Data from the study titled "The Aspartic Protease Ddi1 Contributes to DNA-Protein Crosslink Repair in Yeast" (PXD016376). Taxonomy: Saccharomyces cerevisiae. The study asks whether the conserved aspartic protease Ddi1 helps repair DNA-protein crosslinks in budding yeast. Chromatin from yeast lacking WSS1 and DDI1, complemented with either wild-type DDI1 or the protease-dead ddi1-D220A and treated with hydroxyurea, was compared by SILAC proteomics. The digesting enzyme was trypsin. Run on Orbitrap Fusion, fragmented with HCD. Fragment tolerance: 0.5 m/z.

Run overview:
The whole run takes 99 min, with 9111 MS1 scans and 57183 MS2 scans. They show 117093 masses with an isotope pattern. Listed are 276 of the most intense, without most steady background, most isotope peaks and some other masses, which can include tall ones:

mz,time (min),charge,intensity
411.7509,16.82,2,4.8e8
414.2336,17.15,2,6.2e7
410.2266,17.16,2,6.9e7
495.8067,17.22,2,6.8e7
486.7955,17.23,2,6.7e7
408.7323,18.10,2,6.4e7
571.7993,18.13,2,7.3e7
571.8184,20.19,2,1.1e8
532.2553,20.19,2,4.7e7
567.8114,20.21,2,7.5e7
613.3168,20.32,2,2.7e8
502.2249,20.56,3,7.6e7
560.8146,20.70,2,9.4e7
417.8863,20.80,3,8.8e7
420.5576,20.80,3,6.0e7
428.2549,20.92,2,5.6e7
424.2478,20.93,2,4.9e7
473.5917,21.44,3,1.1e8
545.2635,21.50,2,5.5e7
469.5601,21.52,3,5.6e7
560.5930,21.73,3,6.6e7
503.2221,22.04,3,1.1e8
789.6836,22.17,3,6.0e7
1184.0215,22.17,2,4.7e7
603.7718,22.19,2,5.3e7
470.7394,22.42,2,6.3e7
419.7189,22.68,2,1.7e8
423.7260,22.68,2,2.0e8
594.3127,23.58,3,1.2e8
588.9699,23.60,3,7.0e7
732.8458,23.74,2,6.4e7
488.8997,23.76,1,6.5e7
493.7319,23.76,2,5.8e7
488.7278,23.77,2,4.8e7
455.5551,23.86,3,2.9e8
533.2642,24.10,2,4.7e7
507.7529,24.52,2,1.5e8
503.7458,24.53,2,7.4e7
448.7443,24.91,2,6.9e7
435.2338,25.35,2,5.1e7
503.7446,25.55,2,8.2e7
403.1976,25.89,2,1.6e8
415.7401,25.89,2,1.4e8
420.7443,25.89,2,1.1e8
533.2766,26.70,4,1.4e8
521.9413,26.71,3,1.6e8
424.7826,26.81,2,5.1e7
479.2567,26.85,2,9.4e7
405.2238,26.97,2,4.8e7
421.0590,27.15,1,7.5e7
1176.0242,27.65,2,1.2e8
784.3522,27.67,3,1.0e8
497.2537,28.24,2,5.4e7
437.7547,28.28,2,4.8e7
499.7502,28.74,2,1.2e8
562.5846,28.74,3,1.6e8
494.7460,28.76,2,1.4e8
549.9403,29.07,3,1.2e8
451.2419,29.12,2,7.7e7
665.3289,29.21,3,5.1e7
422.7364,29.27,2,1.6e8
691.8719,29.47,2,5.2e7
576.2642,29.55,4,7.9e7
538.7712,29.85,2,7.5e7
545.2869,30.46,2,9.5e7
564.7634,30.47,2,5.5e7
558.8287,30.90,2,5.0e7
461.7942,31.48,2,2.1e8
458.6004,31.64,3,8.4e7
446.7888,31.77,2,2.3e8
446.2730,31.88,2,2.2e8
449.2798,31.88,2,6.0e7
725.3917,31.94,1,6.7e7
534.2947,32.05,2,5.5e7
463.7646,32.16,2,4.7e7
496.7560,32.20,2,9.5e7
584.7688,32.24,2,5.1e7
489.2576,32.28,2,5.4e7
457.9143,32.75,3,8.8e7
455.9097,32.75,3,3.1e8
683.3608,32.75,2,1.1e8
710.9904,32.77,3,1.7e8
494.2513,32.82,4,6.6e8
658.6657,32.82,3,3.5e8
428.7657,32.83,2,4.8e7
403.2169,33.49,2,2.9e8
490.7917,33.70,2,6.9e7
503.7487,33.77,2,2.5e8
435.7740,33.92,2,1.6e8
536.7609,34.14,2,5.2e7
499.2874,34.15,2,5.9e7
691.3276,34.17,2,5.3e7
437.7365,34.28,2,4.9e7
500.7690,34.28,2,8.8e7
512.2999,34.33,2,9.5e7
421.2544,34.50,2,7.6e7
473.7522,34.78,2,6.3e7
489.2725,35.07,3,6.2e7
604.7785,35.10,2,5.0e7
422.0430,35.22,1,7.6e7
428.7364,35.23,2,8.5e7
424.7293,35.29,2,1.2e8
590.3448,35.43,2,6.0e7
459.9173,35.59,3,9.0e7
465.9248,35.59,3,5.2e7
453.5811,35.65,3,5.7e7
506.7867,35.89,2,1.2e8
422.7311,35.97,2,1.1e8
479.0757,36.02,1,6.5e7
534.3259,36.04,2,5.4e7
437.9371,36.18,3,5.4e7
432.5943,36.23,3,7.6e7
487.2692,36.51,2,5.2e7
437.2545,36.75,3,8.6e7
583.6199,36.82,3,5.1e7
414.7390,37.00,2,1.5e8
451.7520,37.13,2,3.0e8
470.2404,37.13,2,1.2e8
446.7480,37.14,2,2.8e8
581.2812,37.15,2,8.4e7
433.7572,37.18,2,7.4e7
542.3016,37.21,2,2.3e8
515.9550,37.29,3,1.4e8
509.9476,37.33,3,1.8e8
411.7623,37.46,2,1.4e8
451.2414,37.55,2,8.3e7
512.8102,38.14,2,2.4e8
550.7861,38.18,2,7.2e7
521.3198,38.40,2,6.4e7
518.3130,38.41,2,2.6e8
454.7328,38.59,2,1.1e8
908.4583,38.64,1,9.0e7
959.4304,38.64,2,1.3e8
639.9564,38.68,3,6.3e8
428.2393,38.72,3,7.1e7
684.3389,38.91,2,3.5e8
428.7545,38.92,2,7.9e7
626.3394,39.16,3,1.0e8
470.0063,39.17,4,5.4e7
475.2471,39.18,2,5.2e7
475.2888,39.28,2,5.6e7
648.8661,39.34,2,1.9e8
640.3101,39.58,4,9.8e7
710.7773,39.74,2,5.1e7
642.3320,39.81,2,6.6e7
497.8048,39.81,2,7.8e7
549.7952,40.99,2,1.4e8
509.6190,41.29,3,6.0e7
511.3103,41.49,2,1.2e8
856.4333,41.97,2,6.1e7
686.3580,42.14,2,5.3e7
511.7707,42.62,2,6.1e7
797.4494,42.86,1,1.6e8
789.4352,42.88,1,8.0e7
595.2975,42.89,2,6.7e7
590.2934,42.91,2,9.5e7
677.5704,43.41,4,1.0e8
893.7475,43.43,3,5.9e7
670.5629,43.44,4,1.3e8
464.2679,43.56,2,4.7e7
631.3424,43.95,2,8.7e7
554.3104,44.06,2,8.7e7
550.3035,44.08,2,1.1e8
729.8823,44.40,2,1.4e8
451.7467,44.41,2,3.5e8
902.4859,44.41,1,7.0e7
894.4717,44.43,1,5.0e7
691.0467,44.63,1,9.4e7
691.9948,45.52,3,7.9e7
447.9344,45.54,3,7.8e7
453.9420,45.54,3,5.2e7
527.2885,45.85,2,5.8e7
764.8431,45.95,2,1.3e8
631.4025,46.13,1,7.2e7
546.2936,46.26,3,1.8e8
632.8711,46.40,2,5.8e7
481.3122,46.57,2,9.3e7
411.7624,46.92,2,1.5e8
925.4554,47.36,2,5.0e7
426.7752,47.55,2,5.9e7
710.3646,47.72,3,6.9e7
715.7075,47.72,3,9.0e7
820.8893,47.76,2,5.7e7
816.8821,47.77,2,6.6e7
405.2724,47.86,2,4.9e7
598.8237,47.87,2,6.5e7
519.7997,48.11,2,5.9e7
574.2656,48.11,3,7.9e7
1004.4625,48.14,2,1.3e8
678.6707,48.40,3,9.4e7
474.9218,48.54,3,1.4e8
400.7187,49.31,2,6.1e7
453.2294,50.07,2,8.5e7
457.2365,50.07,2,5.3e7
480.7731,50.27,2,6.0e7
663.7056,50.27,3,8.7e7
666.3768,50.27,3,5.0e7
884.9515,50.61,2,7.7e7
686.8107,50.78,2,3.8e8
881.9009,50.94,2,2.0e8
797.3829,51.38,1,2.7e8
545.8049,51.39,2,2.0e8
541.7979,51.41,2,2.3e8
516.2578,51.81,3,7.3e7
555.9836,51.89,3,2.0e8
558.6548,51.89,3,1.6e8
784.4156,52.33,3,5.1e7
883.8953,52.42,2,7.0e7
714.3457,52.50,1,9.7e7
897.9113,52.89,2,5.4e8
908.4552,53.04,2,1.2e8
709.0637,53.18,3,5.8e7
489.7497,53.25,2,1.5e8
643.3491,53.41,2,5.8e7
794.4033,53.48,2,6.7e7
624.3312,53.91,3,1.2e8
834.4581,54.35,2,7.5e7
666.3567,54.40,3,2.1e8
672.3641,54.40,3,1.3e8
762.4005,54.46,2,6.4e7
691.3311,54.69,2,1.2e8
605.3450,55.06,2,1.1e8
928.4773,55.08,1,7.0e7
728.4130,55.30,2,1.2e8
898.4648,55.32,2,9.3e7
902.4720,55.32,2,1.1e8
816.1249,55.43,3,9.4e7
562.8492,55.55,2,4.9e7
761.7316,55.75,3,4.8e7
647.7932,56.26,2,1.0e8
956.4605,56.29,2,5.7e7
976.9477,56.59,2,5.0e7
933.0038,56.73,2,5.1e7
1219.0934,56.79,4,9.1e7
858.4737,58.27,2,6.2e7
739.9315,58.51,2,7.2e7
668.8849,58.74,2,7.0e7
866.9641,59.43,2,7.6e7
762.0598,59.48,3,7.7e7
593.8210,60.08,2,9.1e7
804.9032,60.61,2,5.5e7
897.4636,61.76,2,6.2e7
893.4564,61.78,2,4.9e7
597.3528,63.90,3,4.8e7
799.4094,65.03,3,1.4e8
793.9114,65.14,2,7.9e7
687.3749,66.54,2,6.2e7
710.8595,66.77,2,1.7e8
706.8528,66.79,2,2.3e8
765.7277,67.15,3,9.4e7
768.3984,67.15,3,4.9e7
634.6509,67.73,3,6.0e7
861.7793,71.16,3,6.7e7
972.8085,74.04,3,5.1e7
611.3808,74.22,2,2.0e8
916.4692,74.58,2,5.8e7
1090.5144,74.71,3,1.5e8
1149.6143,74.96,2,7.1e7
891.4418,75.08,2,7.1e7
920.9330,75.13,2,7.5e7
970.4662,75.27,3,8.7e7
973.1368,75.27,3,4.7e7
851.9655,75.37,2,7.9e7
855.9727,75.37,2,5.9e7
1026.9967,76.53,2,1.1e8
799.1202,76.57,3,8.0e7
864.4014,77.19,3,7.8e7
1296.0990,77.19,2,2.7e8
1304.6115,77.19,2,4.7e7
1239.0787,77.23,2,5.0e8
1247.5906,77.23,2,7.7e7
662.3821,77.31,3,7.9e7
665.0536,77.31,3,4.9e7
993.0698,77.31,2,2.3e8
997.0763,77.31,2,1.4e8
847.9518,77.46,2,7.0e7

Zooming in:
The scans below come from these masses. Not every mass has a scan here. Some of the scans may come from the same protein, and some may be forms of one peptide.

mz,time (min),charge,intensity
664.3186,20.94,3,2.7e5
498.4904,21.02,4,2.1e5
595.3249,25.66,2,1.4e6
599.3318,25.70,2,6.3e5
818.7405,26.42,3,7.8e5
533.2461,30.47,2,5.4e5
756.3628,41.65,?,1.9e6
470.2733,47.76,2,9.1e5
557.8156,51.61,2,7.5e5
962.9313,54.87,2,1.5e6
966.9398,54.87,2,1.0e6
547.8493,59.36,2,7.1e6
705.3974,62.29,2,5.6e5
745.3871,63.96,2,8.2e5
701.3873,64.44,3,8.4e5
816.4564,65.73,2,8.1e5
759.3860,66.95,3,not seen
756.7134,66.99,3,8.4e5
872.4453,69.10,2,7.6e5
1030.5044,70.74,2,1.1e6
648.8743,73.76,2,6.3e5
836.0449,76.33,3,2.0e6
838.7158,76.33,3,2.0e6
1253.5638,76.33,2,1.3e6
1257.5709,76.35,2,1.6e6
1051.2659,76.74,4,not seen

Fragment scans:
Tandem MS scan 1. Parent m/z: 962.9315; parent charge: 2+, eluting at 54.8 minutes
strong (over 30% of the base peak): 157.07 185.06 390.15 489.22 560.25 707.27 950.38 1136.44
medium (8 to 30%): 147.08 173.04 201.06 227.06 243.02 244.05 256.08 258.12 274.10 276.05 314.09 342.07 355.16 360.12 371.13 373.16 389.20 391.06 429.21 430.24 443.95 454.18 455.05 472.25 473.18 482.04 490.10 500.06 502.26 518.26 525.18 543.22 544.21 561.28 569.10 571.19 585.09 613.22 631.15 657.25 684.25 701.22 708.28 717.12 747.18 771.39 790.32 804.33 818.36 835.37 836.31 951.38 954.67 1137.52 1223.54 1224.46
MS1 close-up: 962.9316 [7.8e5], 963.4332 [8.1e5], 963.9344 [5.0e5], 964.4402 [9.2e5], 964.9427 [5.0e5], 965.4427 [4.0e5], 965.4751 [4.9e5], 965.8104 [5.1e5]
What each peak is: y1+ at 147.08, y2+ at 276.05, y3+ at 390.15, y4+ at 489.22, y5+ at 560.25, y6+ at 707.27, y7+ at 835.37, y8+ at 950.38, y9+ at 1136.44, y10+ at 1223.54, b2+ at 185.06, b3+ at 314.09, b4+ at 429.21, b5+ at 544.21, b6+ at 631.15, y2-H2O+ at 258.12, y3-NH3+ at 373.16, y5-NH3+ at 543.22, y7-NH3+ at 818.36, b6-H2O+ at 613.22, b7-H2O+ at 684.25, a2+ at 157.07, y3+ isotope at 391.06, b4+ isotope at 430.24, y4+ isotope at 490.10, y5+ isotope at 561.28, y6+ isotope at 708.28, y7+ isotope at 836.31, y8+ isotope at 951.38, y9+ isotope at 1137.52, y10+ isotope at 1224.46
Peptide call: ALEDDSASWDQFAVNEK, probability 99%

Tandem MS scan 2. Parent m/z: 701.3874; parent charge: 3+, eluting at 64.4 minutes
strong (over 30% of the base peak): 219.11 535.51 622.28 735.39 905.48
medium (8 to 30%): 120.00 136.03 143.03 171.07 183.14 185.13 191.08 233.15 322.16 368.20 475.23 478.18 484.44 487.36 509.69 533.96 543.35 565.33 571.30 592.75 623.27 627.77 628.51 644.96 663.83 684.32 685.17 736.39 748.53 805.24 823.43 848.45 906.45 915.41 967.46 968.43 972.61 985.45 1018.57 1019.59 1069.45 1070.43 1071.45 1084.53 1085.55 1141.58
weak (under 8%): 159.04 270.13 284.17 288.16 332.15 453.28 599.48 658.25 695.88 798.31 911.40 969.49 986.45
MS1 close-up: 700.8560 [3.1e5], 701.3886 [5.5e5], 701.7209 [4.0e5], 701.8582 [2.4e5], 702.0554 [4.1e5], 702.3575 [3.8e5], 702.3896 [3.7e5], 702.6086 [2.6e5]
What each peak is: y1+ at 185.13, y2+ at 322.16, y4+ at 478.18, y5+ at 565.33, y6+ at 622.28, y7+ at 735.39, y7++ at 368.20, y8+ at 848.45, y9+ at 905.48, y9++ at 453.28, y10+ at 1018.57, y10++ at 509.69, y19+++ at 663.83, b6+ at 684.32, b9+ at 985.45, b10+ at 1084.53, b11++ at 599.48, b12++ at 627.77, b9-H2O+ at 967.46, b10-H2O++ at 533.96, a2+ at 183.14, y6+ isotope at 623.27, y7+ isotope at 736.39, y9+ isotope at 906.45, b9+ isotope at 986.45, y10+ isotope at 1019.59, b10+ isotope at 1085.55
Peptide call: LPETENLSTVIGILGSGVHR(+10.01), probability 99%

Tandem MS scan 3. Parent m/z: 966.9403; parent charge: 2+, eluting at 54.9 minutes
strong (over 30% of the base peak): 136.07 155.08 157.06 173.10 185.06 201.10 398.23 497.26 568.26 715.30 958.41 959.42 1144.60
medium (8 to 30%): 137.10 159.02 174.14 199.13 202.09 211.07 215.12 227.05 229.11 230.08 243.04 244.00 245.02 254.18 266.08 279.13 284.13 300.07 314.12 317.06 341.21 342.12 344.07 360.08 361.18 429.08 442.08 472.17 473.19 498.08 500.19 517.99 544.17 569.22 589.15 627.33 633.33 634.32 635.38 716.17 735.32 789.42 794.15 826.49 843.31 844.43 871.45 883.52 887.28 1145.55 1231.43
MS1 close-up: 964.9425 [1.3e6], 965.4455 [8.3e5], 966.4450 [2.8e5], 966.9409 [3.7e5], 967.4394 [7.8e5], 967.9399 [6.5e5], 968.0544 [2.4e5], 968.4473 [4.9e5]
Compared with scan 1, this peptide measures about 8.02 Da heavier. Shared peaks include that scan's b2+, b3+, b4+ and b5+. Shifted by that mass: that scan's y1+ to 155.08, y2+ to 284.13, y3+ to 398.23, y4+ to 497.26, y5+ to 568.26.
What each peak is: y1+ at 155.08, y2+ at 284.13, y3+ at 398.23, y4+ at 497.26, y5+ at 568.26, y6+ at 715.30, y7+ at 843.31, y8+ at 958.41, y9+ at 1144.60, y10+ at 1231.43, b2+ at 185.06, b3+ at 314.12, b4+ at 429.08, b5+ at 544.17, b8+ at 789.42, y2-H2O+ at 266.08, a2+ at 157.06, imm. W at 159.02, y5+ isotope at 569.22, y6+ isotope at 716.17, y7+ isotope at 844.43, y8+ isotope at 959.42, y9+ isotope at 1145.55
Peptide call: ALEDDSASWDQFAVNEK(+8.01), probability 99%

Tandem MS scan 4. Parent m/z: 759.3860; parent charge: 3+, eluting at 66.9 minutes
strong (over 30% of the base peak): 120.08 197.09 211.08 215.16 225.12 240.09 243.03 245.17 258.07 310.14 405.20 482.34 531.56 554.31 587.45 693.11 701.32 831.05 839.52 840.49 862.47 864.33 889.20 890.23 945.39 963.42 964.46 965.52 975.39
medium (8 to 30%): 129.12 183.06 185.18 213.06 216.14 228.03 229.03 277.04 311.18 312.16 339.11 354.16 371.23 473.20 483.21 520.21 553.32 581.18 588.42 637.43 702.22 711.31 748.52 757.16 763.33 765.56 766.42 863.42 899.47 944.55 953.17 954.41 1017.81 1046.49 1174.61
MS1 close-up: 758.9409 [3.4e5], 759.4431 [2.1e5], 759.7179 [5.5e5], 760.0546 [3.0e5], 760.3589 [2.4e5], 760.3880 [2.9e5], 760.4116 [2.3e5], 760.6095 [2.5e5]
What each peak is: y4+ at 520.21, y6+ at 763.33, y7+ at 862.47, y8+ at 975.39, y9+ at 1046.49, y11++ at 637.43, y12++ at 701.32, y14++ at 839.52, y15++ at 889.20, y16++ at 953.17, y17++ at 1017.81, b2+ at 243.03, b3-H2O+ at 354.16, b13-H2O++ at 748.52, a2+ at 215.16, b5-H2O+ or y10++ at 581.18, imm. F at 120.08, y7+ isotope at 863.42
Peptide call: ELEQVFEQINAIVENHNNK(+8.01), probability 99%

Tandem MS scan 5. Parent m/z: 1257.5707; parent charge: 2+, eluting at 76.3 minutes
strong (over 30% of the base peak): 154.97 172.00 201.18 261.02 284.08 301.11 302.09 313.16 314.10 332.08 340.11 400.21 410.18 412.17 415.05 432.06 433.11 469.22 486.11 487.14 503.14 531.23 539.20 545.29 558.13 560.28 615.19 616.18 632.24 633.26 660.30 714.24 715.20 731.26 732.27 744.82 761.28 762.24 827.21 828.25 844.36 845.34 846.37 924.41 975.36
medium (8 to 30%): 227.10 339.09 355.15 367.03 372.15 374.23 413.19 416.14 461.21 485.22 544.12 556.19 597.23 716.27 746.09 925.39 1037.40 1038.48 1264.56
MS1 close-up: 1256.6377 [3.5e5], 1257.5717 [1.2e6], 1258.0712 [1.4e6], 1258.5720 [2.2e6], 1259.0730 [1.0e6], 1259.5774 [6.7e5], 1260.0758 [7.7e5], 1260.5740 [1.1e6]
What each peak is: y3+ at 313.16, y4+ at 400.21, y5+ at 531.23, y6+ at 660.30, y7+ at 761.28, y8+ at 924.41, y9+ at 1037.40, b2+ at 172.00, b3+ at 301.11, b4+ at 432.06, b5+ at 503.14, b6+ at 632.24, b7+ at 731.26, b8+ at 844.36, b9+ at 975.36, b3-NH3+ at 284.08, b4-NH3+ at 415.05, b5-H2O+ at 485.22, b5-NH3+ at 486.11, b6-NH3+ at 615.19, b7-NH3+ at 714.24, b2-NH3+ or y1+ at 154.97, b6+ isotope at 633.26, b7+ isotope at 732.27, y7+ isotope at 762.24, y8+ isotope at 925.39
Peptide call: GNEMAEVLMEFPELYTEMSGTK(+8.01), probability 99%

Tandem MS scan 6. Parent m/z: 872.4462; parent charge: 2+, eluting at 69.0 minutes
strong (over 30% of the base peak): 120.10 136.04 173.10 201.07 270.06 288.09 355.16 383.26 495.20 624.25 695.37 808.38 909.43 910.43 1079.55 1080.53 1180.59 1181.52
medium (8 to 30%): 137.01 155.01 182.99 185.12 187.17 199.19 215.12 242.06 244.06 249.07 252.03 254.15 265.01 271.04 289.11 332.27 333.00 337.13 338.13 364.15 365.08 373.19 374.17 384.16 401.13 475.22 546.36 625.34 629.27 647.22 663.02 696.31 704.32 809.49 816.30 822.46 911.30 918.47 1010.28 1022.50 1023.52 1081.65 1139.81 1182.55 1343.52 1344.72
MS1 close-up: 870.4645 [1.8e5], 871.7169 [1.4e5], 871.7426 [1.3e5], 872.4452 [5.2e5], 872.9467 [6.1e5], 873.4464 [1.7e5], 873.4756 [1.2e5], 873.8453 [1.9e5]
What each peak is: y1+ at 185.12, y2+ at 332.27, y3+ at 495.20, y4+ at 624.25, y5+ at 695.37, y6+ at 808.38, y7+ at 909.43, y8+ at 1022.50, y9+ at 1079.55, y10+ at 1180.59, y11+ at 1343.52, b2+ at 201.07, b3+ at 288.09, b4+ at 401.13, b2-H2O+ at 182.99, b3-H2O+ at 270.06, b4-H2O+ at 383.26, b5-H2O+ at 546.36, b6-H2O+ at 647.22, b7-H2O+ at 704.32, b9-H2O+ at 918.47, a2+ at 173.10, a4+ at 373.19, imm. F at 120.10, imm. Y at 136.04, y4+ isotope at 625.34, y5+ isotope at 696.31, y6+ isotope at 809.49, y7+ isotope at 910.43, y9+ isotope at 1080.53, y10+ isotope at 1181.52
Peptide call: EASIYTGITLAEYFR(+10.01), probability 99%

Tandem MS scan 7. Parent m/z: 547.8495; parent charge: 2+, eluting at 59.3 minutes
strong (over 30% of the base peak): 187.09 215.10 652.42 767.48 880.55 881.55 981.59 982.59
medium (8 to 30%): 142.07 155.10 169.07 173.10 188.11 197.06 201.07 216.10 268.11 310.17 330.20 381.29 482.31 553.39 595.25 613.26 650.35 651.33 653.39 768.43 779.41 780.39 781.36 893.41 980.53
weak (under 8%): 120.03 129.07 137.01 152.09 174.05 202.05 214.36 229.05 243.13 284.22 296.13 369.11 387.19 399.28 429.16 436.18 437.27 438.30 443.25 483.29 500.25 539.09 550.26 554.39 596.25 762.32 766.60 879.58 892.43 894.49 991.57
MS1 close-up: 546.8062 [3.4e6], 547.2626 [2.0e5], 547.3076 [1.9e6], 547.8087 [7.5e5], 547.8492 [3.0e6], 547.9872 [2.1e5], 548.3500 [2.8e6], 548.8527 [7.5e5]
What each peak is: y1+ at 155.10, y2+ at 268.11, y3+ at 381.29, y4+ at 482.31, y5+ at 553.39, y6+ at 652.42, y7+ at 767.48, y8+ at 880.55, y9+ at 981.59, b2+ at 215.10, b4+ at 443.25, b6+ at 613.26, y1-H2O+ at 137.01, b2-H2O+ at 197.06, b3-H2O+ at 310.17, b6-H2O+ at 595.25, a2+ at 187.09, y4+ isotope at 483.29, y5+ isotope at 554.39, y6+ isotope at 653.39, y7+ isotope at 768.43, y8+ isotope at 881.55, y9+ isotope at 982.59
Peptide call: ITLDVATLIK(+8.01), probability 99%

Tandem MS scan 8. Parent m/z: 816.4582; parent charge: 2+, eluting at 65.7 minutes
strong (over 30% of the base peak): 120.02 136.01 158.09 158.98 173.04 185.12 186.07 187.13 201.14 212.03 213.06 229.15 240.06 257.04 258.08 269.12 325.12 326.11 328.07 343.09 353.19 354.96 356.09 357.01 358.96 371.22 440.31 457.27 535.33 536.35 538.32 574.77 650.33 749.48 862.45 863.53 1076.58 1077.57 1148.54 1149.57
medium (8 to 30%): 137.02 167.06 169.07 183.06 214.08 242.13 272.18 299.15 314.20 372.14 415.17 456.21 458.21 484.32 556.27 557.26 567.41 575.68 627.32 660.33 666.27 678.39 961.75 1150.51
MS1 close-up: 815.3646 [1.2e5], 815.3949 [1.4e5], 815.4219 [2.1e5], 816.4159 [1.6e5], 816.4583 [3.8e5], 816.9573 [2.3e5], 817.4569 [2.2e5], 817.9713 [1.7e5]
What each peak is: y2+ at 212.03, y3+ at 325.12, y5+ at 535.33, y6+ at 650.33, y7+ at 749.48, y8+ at 862.45, y9+ at 961.75, y10+ at 1076.58, b2+ at 186.07, b3+ at 257.04, b4+ at 328.07, b5+ at 457.27, b6+ at 556.27, b2-NH3+ at 169.07, b3-NH3+ at 240.06, a2+ at 158.09, a3+ at 229.15, y5+ isotope at 536.35
Peptide call: NAAAEVDVIVDPLLGK(+8.01), probability 99%

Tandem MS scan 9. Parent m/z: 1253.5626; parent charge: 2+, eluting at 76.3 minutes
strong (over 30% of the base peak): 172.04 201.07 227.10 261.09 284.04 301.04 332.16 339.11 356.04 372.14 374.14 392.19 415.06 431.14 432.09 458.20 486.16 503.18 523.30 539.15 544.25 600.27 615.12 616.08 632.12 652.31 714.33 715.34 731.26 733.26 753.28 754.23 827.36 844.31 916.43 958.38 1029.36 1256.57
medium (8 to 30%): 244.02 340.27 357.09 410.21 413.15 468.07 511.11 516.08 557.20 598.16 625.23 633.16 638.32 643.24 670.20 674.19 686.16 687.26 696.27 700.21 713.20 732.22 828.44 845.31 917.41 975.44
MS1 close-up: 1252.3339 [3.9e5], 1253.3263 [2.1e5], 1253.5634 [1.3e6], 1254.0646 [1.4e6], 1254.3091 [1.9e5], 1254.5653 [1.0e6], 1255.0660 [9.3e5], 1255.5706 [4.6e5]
Against scan 5, this peptide measures about 8.02 Da lighter. Recurring here: scan 5's b2+, b3+, b5+, b6+, b7+, b8+ and b9+. Moved by the same mass: that scan's y4+ to 392.19, y5+ to 523.30, y6+ to 652.31, y7+ to 753.28, y8+ to 916.43.
What each peak is: y4+ at 392.19, y5+ at 523.30, y6+ at 652.31, y7+ at 753.28, y8+ at 916.43, y9+ at 1029.36, b2+ at 172.04, b3+ at 301.04, b5+ at 503.18, b6+ at 632.12, b7+ at 731.26, b8+ at 844.31, b9+ at 975.44, b3-NH3+ at 284.04, b4-NH3+ at 415.06, b5-NH3+ at 486.16, b6-NH3+ at 615.12, b7-H2O+ at 713.20, b8-NH3+ at 827.36, b9-NH3+ at 958.38, b6-NH3+ isotope at 616.08, b6+ isotope at 633.16, b7+ isotope at 732.22, y7+ isotope at 754.23, b8-NH3+ isotope at 828.44, b8+ isotope at 845.31, y8+ isotope at 917.41
Peptide call: GNEMAEVLMEFPELYTEMSGTK, probability 99%

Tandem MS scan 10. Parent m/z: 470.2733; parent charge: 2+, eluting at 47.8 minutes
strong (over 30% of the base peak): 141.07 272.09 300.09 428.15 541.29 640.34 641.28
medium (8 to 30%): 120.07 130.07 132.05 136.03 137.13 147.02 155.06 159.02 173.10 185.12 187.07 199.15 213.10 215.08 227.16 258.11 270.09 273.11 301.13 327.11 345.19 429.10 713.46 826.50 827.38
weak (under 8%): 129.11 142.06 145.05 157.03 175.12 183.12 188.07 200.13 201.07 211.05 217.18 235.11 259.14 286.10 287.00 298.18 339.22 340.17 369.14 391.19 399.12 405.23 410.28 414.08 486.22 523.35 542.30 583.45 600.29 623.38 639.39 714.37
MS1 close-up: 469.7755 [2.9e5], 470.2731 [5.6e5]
What each peak is: y1+ at 155.06, y2+ at 270.09, y3+ at 327.11, y4+ at 428.15, y4++ at 215.08, y5+ at 541.29, y6+ at 640.34, y7+ at 826.50, b2+ at 300.09, b3+ at 399.12, y1-H2O+ at 137.13, y6-NH3+ at 623.38, a2+ at 272.09, imm. W at 159.02, y4+ isotope at 429.10, y5+ isotope at 542.30, y6+ isotope at 641.28, y7+ isotope at 827.38
Peptide call: LWVLTGDK(+8.01), probability 99%

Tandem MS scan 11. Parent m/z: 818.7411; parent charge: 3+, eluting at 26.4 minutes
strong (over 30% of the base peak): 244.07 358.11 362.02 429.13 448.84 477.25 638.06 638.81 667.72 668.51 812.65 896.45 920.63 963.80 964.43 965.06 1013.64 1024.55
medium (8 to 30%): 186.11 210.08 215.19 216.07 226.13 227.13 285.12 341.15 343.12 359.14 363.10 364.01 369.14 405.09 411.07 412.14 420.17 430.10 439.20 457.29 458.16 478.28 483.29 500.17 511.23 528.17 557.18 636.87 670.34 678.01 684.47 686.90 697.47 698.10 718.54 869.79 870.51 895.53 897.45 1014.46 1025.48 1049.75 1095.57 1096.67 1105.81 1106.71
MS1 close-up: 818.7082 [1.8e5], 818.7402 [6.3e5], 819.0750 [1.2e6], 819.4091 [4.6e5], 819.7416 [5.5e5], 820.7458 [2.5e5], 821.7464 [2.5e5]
What each peak is: y4+ at 477.25, y6+ at 670.34, y8+ at 896.45, y8++ at 448.84, y10+ at 1024.55, y11+ at 1095.57, y14++ at 667.72, y15++ at 718.54, y18++ at 869.79, y19++ at 920.63, y20++ at 963.80, y21++ at 1013.64, b2+ at 244.07, b3+ at 358.11, b4+ at 429.13, b5+ at 528.17, b2-H2O+ at 226.13, b4-H2O+ at 411.07, b4-NH3+ at 412.14, a2+ at 216.07, a5+ at 500.17, b3+ isotope at 359.14, b4+ isotope at 430.10, y4+ isotope at 478.28, y8+ isotope at 897.45, y10+ isotope at 1025.48, y11+ isotope at 1096.67
Peptide call: NENAVSTDTSTPAAAGAPEGK(+8.01)PPQK(+8.01), probability 99%

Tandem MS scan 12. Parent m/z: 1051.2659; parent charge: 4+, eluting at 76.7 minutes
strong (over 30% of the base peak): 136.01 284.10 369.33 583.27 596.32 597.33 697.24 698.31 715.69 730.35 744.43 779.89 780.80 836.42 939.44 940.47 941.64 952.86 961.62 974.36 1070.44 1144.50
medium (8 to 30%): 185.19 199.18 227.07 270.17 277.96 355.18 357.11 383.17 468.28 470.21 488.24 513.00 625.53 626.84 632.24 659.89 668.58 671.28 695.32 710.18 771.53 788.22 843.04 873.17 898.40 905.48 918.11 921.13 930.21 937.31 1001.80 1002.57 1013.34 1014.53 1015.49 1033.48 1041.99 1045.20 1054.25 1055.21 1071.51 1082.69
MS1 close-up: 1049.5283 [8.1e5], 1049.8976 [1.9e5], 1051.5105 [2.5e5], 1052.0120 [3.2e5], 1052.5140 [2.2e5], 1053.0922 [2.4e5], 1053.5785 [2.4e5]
What each peak is: y4+ at 488.24, y8+ at 1013.34, y9+ at 1070.44, y16++ at 921.13, b2+ at 270.17, b3+ at 357.11, b4+ at 470.21, b12++ at 715.69, b13++ at 744.43, b16++ at 918.11, b17++ at 961.62, b8-NH3+ at 905.48, b9-H2O+ at 1033.48, b15++ or y7-NH3+ at 836.42, imm. Y at 136.01, y8+ isotope at 1014.53, y9+ isotope at 1071.51
Peptide call: RISLEDHAESEYGAIYSVSGPVVIAENMIGC(+57.02)AMYELVK isolated at M+1, probability 90%

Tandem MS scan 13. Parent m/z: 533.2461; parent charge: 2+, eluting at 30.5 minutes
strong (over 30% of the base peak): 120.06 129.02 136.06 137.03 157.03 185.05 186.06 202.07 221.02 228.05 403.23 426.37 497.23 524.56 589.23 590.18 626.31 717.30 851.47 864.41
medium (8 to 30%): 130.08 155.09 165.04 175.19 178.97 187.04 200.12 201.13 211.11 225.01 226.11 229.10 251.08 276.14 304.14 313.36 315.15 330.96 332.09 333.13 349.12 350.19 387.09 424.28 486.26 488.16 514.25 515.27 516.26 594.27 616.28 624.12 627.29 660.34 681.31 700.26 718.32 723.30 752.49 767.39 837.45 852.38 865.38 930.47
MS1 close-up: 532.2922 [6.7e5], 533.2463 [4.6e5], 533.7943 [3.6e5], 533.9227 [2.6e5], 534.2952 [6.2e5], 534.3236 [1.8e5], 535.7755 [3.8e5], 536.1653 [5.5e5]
What each peak is: y1+ at 175.19, y3+ at 403.23, y4+ at 589.23, y5+ at 717.30, y6+ at 864.41, b2+ at 202.07, b3+ at 349.12, y1-H2O+ at 157.03, y5-NH3+ at 700.26, b2-NH3+ at 185.05, b3-NH3+ at 332.09, prec-H2O++ at 524.56, imm. F at 120.06, y4+ isotope at 590.18, y5+ isotope at 718.32, y6+ isotope at 865.38
Peptide call: SNFQWNNR, probability 98%

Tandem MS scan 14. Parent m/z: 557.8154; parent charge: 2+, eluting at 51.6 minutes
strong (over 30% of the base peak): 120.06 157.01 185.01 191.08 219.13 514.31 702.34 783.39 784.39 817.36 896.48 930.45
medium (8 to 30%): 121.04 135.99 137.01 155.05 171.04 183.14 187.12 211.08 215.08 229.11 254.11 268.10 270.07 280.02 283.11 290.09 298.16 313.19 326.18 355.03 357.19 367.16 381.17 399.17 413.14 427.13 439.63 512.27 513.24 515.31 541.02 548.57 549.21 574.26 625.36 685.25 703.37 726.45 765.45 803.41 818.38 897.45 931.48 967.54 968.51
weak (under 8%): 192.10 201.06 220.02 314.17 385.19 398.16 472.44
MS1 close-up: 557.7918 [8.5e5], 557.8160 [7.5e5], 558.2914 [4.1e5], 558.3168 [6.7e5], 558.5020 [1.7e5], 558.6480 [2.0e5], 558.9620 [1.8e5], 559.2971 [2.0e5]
What each peak is: y1+ at 155.05, y2+ at 270.07, y3+ at 399.17, y4+ at 512.27, y5+ at 625.36, y5++ at 313.19, y6+ at 726.45, y7+ at 783.39, y8+ at 896.48, y9+ at 967.54, b2+ at 219.13, y3-H2O+ at 381.17, y7-H2O+ at 765.45, b2-H2O+ at 201.06, a2+ at 191.08, y4+ isotope at 513.24, y7+ isotope at 784.39, y8+ isotope at 897.45, y9+ isotope at 968.51
Peptide call: FAIGTIIEDK(+8.01), probability 99%

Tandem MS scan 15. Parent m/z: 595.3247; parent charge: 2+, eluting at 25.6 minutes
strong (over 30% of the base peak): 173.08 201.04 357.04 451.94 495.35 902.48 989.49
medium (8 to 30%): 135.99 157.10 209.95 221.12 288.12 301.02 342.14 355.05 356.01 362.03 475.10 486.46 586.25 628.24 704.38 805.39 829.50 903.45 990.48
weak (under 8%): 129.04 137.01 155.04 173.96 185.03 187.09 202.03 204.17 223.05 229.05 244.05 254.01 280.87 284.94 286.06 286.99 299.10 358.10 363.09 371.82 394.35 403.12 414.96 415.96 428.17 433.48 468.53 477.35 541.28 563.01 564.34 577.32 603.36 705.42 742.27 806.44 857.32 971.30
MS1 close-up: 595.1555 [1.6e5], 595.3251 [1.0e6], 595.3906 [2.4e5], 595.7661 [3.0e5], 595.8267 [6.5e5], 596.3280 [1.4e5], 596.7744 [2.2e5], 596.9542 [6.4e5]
What each peak is: y2+ at 204.17, y4+ at 362.03, y6+ at 603.36, y7+ at 704.38, y8+ at 805.39, y9+ at 902.48, y9++ at 451.94, y10+ at 989.49, y10++ at 495.35, b2+ at 201.04, b3+ at 288.12, y1-H2O+ at 129.04, y2-NH3+ at 187.09, a2+ at 173.08, y4+ isotope at 363.09, y7+ isotope at 705.42, y8+ isotope at 806.44, y9+ isotope at 903.45, y10+ isotope at 990.48
Peptide call: TVSPTTQISAGK, probability 99%

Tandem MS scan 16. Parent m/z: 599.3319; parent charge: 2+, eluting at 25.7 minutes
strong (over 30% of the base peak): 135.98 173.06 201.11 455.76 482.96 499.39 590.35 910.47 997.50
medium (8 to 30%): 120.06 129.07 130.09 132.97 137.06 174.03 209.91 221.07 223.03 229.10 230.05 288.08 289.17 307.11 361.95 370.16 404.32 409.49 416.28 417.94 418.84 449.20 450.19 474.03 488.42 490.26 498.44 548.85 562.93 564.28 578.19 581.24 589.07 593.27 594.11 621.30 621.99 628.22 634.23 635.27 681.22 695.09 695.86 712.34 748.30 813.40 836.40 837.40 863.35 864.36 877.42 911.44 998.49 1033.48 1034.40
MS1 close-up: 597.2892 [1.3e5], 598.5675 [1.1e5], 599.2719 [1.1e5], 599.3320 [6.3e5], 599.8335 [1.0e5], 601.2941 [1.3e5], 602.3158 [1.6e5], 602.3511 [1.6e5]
Against scan 15, the neutral mass is about 8.01 Da heavier. Shared peaks include scan 15's b2+ and b3+. Shifted by that mass, divided by the ion's charge: that scan's y4+ to 370.16, y7+ to 712.34, y8+ to 813.40, y9+ to 910.47, y9++ to 455.76.
What each peak is: y4+ at 370.16, y7+ at 712.34, y8+ at 813.40, y9+ at 910.47, y9++ at 455.76, y10+ at 997.50, y10++ at 499.39, y11++ at 548.85, b2+ at 201.11, b3+ at 288.08, a2+ at 173.06, prec-H2O++ at 590.35, y9+ isotope at 911.44, y10+ isotope at 998.49
Peptide call: TVSPTTQISAGK(+8.01), probability 99%

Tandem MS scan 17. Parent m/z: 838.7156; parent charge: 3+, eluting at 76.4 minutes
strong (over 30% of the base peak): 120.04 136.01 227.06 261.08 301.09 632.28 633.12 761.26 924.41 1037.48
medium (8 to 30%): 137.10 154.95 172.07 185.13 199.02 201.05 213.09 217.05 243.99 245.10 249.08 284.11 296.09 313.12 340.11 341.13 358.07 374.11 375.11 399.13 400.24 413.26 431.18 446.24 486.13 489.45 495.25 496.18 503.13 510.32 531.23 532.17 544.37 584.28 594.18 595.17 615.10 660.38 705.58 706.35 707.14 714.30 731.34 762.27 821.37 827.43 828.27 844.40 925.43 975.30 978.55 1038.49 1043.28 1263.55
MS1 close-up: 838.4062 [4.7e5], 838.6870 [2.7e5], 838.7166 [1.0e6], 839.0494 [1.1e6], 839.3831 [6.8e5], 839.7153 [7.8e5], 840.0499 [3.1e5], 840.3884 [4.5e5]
Same neutral mass as scan 5, in a different charge state and at about the same time. Shared peaks include that scan's b9+, y3+, y4+, y5+, y6+, y7+, y8+ and y9+.
What each peak is: y3+ at 313.12, y4+ at 400.24, y5+ at 531.23, y6+ at 660.38, y7+ at 761.26, y8+ at 924.41, y9+ at 1037.48, y11+ at 1263.55, b2+ at 172.07, b3+ at 301.09, b5+ at 503.13, b7+ at 731.34, b8+ at 844.40, b9+ at 975.30, b3-NH3+ at 284.11, b5-NH3+ at 486.13, b7-NH3+ at 714.30, y11++ or b6+ at 632.28, imm. F at 120.04, imm. Y at 136.01, y7+ isotope at 762.27, y8+ isotope at 925.43, y9+ isotope at 1038.49
Peptide call: GNEMAEVLMEFPELYTEMSGTK(+8.01), probability 99%

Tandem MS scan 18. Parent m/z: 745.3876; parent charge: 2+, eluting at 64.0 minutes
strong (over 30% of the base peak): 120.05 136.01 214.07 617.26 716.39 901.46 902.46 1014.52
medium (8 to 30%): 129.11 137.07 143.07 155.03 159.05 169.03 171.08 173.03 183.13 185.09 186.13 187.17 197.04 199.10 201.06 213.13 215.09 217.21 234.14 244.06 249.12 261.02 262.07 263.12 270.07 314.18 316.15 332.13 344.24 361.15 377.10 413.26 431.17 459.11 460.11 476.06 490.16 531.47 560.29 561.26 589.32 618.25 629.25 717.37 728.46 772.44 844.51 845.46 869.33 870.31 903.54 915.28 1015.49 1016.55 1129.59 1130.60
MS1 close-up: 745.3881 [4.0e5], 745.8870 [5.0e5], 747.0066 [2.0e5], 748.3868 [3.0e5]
What each peak is: y1+ at 185.09, y2+ at 332.13, y3+ at 431.17, y4+ at 560.29, y5+ at 617.26, y6+ at 716.39, y7+ at 844.51, y8+ at 901.46, y9+ at 1014.52, y10+ at 1129.59, b2+ at 214.07, b3+ at 361.15, b4+ at 476.06, b5+ at 589.32, y2-H2O+ at 314.18, y3-H2O+ at 413.26, b2-NH3+ at 197.04, b4-NH3+ at 459.11, b6-NH3+ at 629.25, a5+ at 561.26, imm. F at 120.05, y5+ isotope at 618.25, y6+ isotope at 717.37, y7+ isotope at 845.46, y8+ isotope at 902.46, y9+ isotope at 1015.49
Peptide call: VNFDLGQVGEVFR(+10.01), probability 99%

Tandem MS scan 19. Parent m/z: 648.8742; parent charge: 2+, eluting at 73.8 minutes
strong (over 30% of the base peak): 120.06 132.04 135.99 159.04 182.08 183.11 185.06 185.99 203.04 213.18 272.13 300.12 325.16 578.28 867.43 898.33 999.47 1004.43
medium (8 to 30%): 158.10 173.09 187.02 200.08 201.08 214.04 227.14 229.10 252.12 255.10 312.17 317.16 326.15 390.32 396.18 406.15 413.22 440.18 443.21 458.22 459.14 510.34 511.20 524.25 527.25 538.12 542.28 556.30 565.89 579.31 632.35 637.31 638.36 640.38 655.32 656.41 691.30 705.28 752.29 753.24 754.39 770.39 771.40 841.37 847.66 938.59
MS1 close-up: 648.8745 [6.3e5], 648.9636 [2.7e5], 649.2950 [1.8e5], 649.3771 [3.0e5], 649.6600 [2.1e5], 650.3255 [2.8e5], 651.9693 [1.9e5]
What each peak is: y3+ at 317.16, y5+ at 527.25, b2+ at 229.10, b4+ at 443.21, b5+ at 556.30, b6+ at 655.32, b7+ at 770.39, b8+ at 867.43, y4-NH3+ at 413.22, y5-NH3+ at 510.34, b6-H2O+ at 637.31, b7-H2O+ at 752.29, a2+ at 201.08
Peptide call: EVDVIVDPLLGK, probability 99%

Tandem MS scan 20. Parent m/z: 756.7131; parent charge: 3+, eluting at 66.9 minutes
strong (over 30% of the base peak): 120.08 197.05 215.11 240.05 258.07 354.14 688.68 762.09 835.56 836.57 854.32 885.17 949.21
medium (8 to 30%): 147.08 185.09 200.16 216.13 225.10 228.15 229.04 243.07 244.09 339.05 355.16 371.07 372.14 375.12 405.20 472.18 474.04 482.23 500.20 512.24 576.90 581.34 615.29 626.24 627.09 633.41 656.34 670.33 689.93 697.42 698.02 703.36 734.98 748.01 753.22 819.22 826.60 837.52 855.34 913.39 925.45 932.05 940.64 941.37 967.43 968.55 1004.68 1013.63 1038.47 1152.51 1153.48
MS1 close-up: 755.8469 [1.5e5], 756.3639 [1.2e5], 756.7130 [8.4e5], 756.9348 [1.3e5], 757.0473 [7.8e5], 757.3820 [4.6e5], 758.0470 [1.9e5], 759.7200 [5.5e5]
Compared with scan 4, this peptide measures about 8.02 Da lighter. Recurring here: scan 4's b2+. Moved by the same mass, divided by the ion's charge: that scan's y4+ to 512.24, y7+ to 854.32, y8+ to 967.43, y9+ to 1038.47, y11++ to 633.41.
What each peak is: y1+ at 147.08, y3+ at 375.12, y4+ at 512.24, y5+ at 626.24, y7+ at 854.32, y8+ at 967.43, y9+ at 1038.47, y10+ at 1152.51, y10++ at 576.90, y11++ at 633.41, y12++ at 697.42, y13++ at 762.09, y14++ at 835.56, y15++ at 885.17, y16++ at 949.21, y17++ at 1013.63, b2+ at 243.07, b4+ at 500.20, b2-H2O+ at 225.10, b3-H2O+ at 354.14, b4-H2O+ at 482.23, a2+ at 215.11, a4+ at 472.18, b17++ or y17-H2O++ at 1004.68, imm. F at 120.08, y7+ isotope at 855.34, y8+ isotope at 968.55, y10+ isotope at 1153.48
Peptide call: ELEQVFEQINAIVENHNNK, probability 99%

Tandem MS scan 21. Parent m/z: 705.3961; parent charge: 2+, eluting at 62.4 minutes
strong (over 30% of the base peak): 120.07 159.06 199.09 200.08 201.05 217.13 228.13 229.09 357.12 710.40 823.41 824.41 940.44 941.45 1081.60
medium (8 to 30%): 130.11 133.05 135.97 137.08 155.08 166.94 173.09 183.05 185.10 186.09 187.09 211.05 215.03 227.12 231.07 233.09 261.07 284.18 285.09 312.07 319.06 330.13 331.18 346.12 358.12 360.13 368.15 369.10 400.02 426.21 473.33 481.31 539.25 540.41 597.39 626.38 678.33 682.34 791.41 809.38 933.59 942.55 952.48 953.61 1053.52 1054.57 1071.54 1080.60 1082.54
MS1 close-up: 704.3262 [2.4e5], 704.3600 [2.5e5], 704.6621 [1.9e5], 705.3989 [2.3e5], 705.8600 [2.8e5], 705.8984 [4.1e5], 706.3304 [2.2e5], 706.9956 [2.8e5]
What each peak is: y1+ at 155.08, y4+ at 426.21, y5+ at 539.25, y6+ at 626.38, y8+ at 940.44, y9+ at 1053.52, b2+ at 228.13, b3+ at 357.12, b2-NH3+ at 211.05, a2+ at 200.08, imm. W at 159.06, b3+ isotope at 358.12, y8+ isotope at 941.45
Peptide call: NLEIWQSLGTLK(+8.01), probability 99%

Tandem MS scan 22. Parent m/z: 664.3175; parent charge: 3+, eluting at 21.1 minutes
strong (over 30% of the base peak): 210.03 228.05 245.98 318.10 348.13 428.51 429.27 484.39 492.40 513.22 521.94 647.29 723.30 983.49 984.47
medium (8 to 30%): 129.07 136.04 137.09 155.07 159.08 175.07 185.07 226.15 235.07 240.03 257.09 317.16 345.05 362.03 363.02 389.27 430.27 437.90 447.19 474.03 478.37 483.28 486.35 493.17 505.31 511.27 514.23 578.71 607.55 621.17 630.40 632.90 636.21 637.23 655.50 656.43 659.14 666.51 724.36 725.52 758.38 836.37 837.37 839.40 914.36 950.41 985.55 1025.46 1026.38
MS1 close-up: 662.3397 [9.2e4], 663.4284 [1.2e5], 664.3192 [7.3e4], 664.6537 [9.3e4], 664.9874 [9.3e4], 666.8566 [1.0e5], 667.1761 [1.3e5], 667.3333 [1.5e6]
What each peak is: y3+ at 348.13, y6+ at 636.21, y7+ at 723.30, y8+ at 836.37, b2+ at 257.09, b4++ at 245.98, b7++ at 437.90, b8++ at 486.35, b9++ at 521.94, b2-NH3+ at 240.03, y1-H2O+ or b2++ at 129.07, y7+ isotope at 724.36
Peptide call: QQPHHMDPAIISSSNSNK, probability 99%

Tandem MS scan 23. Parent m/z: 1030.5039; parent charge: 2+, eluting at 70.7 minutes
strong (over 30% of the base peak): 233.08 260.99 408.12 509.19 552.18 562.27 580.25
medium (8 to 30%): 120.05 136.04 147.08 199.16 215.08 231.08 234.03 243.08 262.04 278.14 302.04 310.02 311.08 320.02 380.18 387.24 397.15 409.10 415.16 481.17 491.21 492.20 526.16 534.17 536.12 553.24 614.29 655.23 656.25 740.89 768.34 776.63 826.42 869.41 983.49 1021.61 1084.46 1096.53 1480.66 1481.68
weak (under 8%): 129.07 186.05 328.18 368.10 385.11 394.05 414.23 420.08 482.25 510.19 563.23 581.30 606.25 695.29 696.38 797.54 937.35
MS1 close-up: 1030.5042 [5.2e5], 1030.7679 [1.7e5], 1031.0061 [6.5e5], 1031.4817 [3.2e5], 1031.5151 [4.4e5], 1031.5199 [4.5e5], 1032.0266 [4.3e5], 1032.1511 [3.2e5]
What each peak is: y1+ at 147.08, y2+ at 310.02, y3+ at 397.15, y4+ at 526.16, y5+ at 655.23, y6+ at 768.34, y7+ at 869.41, y8+ at 983.49, y9+ at 1096.53, y12+ at 1480.66, y12++ at 740.89, y13++ at 776.63, b2+ at 260.99, b3+ at 408.12, b4+ at 509.19, b5+ at 580.25, y1-H2O+ at 129.07, b2-H2O+ at 243.08, b4-H2O+ at 491.21, b5-H2O+ at 562.27, a2+ at 233.08, a3+ at 380.18, a4+ at 481.17, a5+ at 552.18, prec-H2O++ at 1021.61, imm. F at 120.05, imm. Y at 136.04, b3+ isotope at 409.10, b4+ isotope at 510.19, b5+ isotope at 581.30, y12+ isotope at 1481.68
Peptide call: PYFTAPTWLNTIEESYK, probability 99%

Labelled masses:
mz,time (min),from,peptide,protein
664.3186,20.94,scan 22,QQPHHMDPAIISSSNSNK,PBP1
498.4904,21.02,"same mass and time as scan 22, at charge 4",QQPHHMDPAIISSSNSNK,PBP1
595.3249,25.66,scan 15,TVSPTTQISAGK,PBP1
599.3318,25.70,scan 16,TVSPTTQISAGK(+8.01),PBP1
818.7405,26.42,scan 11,NENAVSTDTSTPAAAGAPEGK(+8.01)PPQK(+8.01),PBP1
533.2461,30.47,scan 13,SNFQWNNR,NOB1
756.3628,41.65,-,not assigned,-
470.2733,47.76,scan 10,LWVLTGDK(+8.01),DNF1 (or a close relative)
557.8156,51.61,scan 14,FAIGTIIEDK(+8.01),FCF2
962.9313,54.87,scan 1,ALEDDSASWDQFAVNEK,PBP1
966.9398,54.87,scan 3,ALEDDSASWDQFAVNEK(+8.01),PBP1
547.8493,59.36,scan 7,ITLDVATLIK(+8.01),VMA1
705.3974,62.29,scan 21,NLEIWQSLGTLK(+8.01),NOB1
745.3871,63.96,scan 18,VNFDLGQVGEVFR(+10.01),LEM3
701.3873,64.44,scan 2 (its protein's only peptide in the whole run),LPETENLSTVIGILGSGVHR(+10.01),SDS23 (rests on one peptide)
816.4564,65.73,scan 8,NAAAEVDVIVDPLLGK(+8.01),RDH54
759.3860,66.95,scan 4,ELEQVFEQINAIVENHNNK(+8.01),YKL100C
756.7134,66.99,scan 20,ELEQVFEQINAIVENHNNK,YKL100C
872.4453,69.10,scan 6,EASIYTGITLAEYFR(+10.01),VMA1
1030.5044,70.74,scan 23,PYFTAPTWLNTIEESYK,PBP1
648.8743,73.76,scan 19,EVDVIVDPLLGK,RDH54
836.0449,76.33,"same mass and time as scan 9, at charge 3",GNEMAEVLMEFPELYTEMSGTK,VMA1
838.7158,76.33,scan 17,GNEMAEVLMEFPELYTEMSGTK(+8.01),VMA1
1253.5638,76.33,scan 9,GNEMAEVLMEFPELYTEMSGTK,VMA1
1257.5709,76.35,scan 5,GNEMAEVLMEFPELYTEMSGTK(+8.01),VMA1
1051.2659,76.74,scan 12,RISLEDHAESEYGAIYSVSGPVVIAENMIGC(+57.02)AMYELVK isolated at M+1,VMA1

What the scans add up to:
- Scans 1, 3, 11, 15, 16, 22 and 23: 5 peptides of PAB1-binding protein 1 (PBP1, P53297). These scans cover residues 208-224, 327-369, 434-445 and 531-547 of its 722 residues.
- Scans 5, 6, 7, 9, 12 and 17: 4 peptides of V-type proton ATPase catalytic subunit A (VMA1, P17255). These scans cover residues 14-51, 742-763, 785-799 and 968-977 of its 1071 residues.
- Scans 8 and 19: 2 peptides of DNA repair and recombination protein RDH54 (RDH54, P38086). These scans cover residues 279-294 of its 958 residues.
- Scans 13 and 21: 2 peptides of 20S-pre-rRNA D-site endonuclease NOB1 (NOB1, Q08444). These scans cover residues 52-63 and 352-359 of its 459 residues.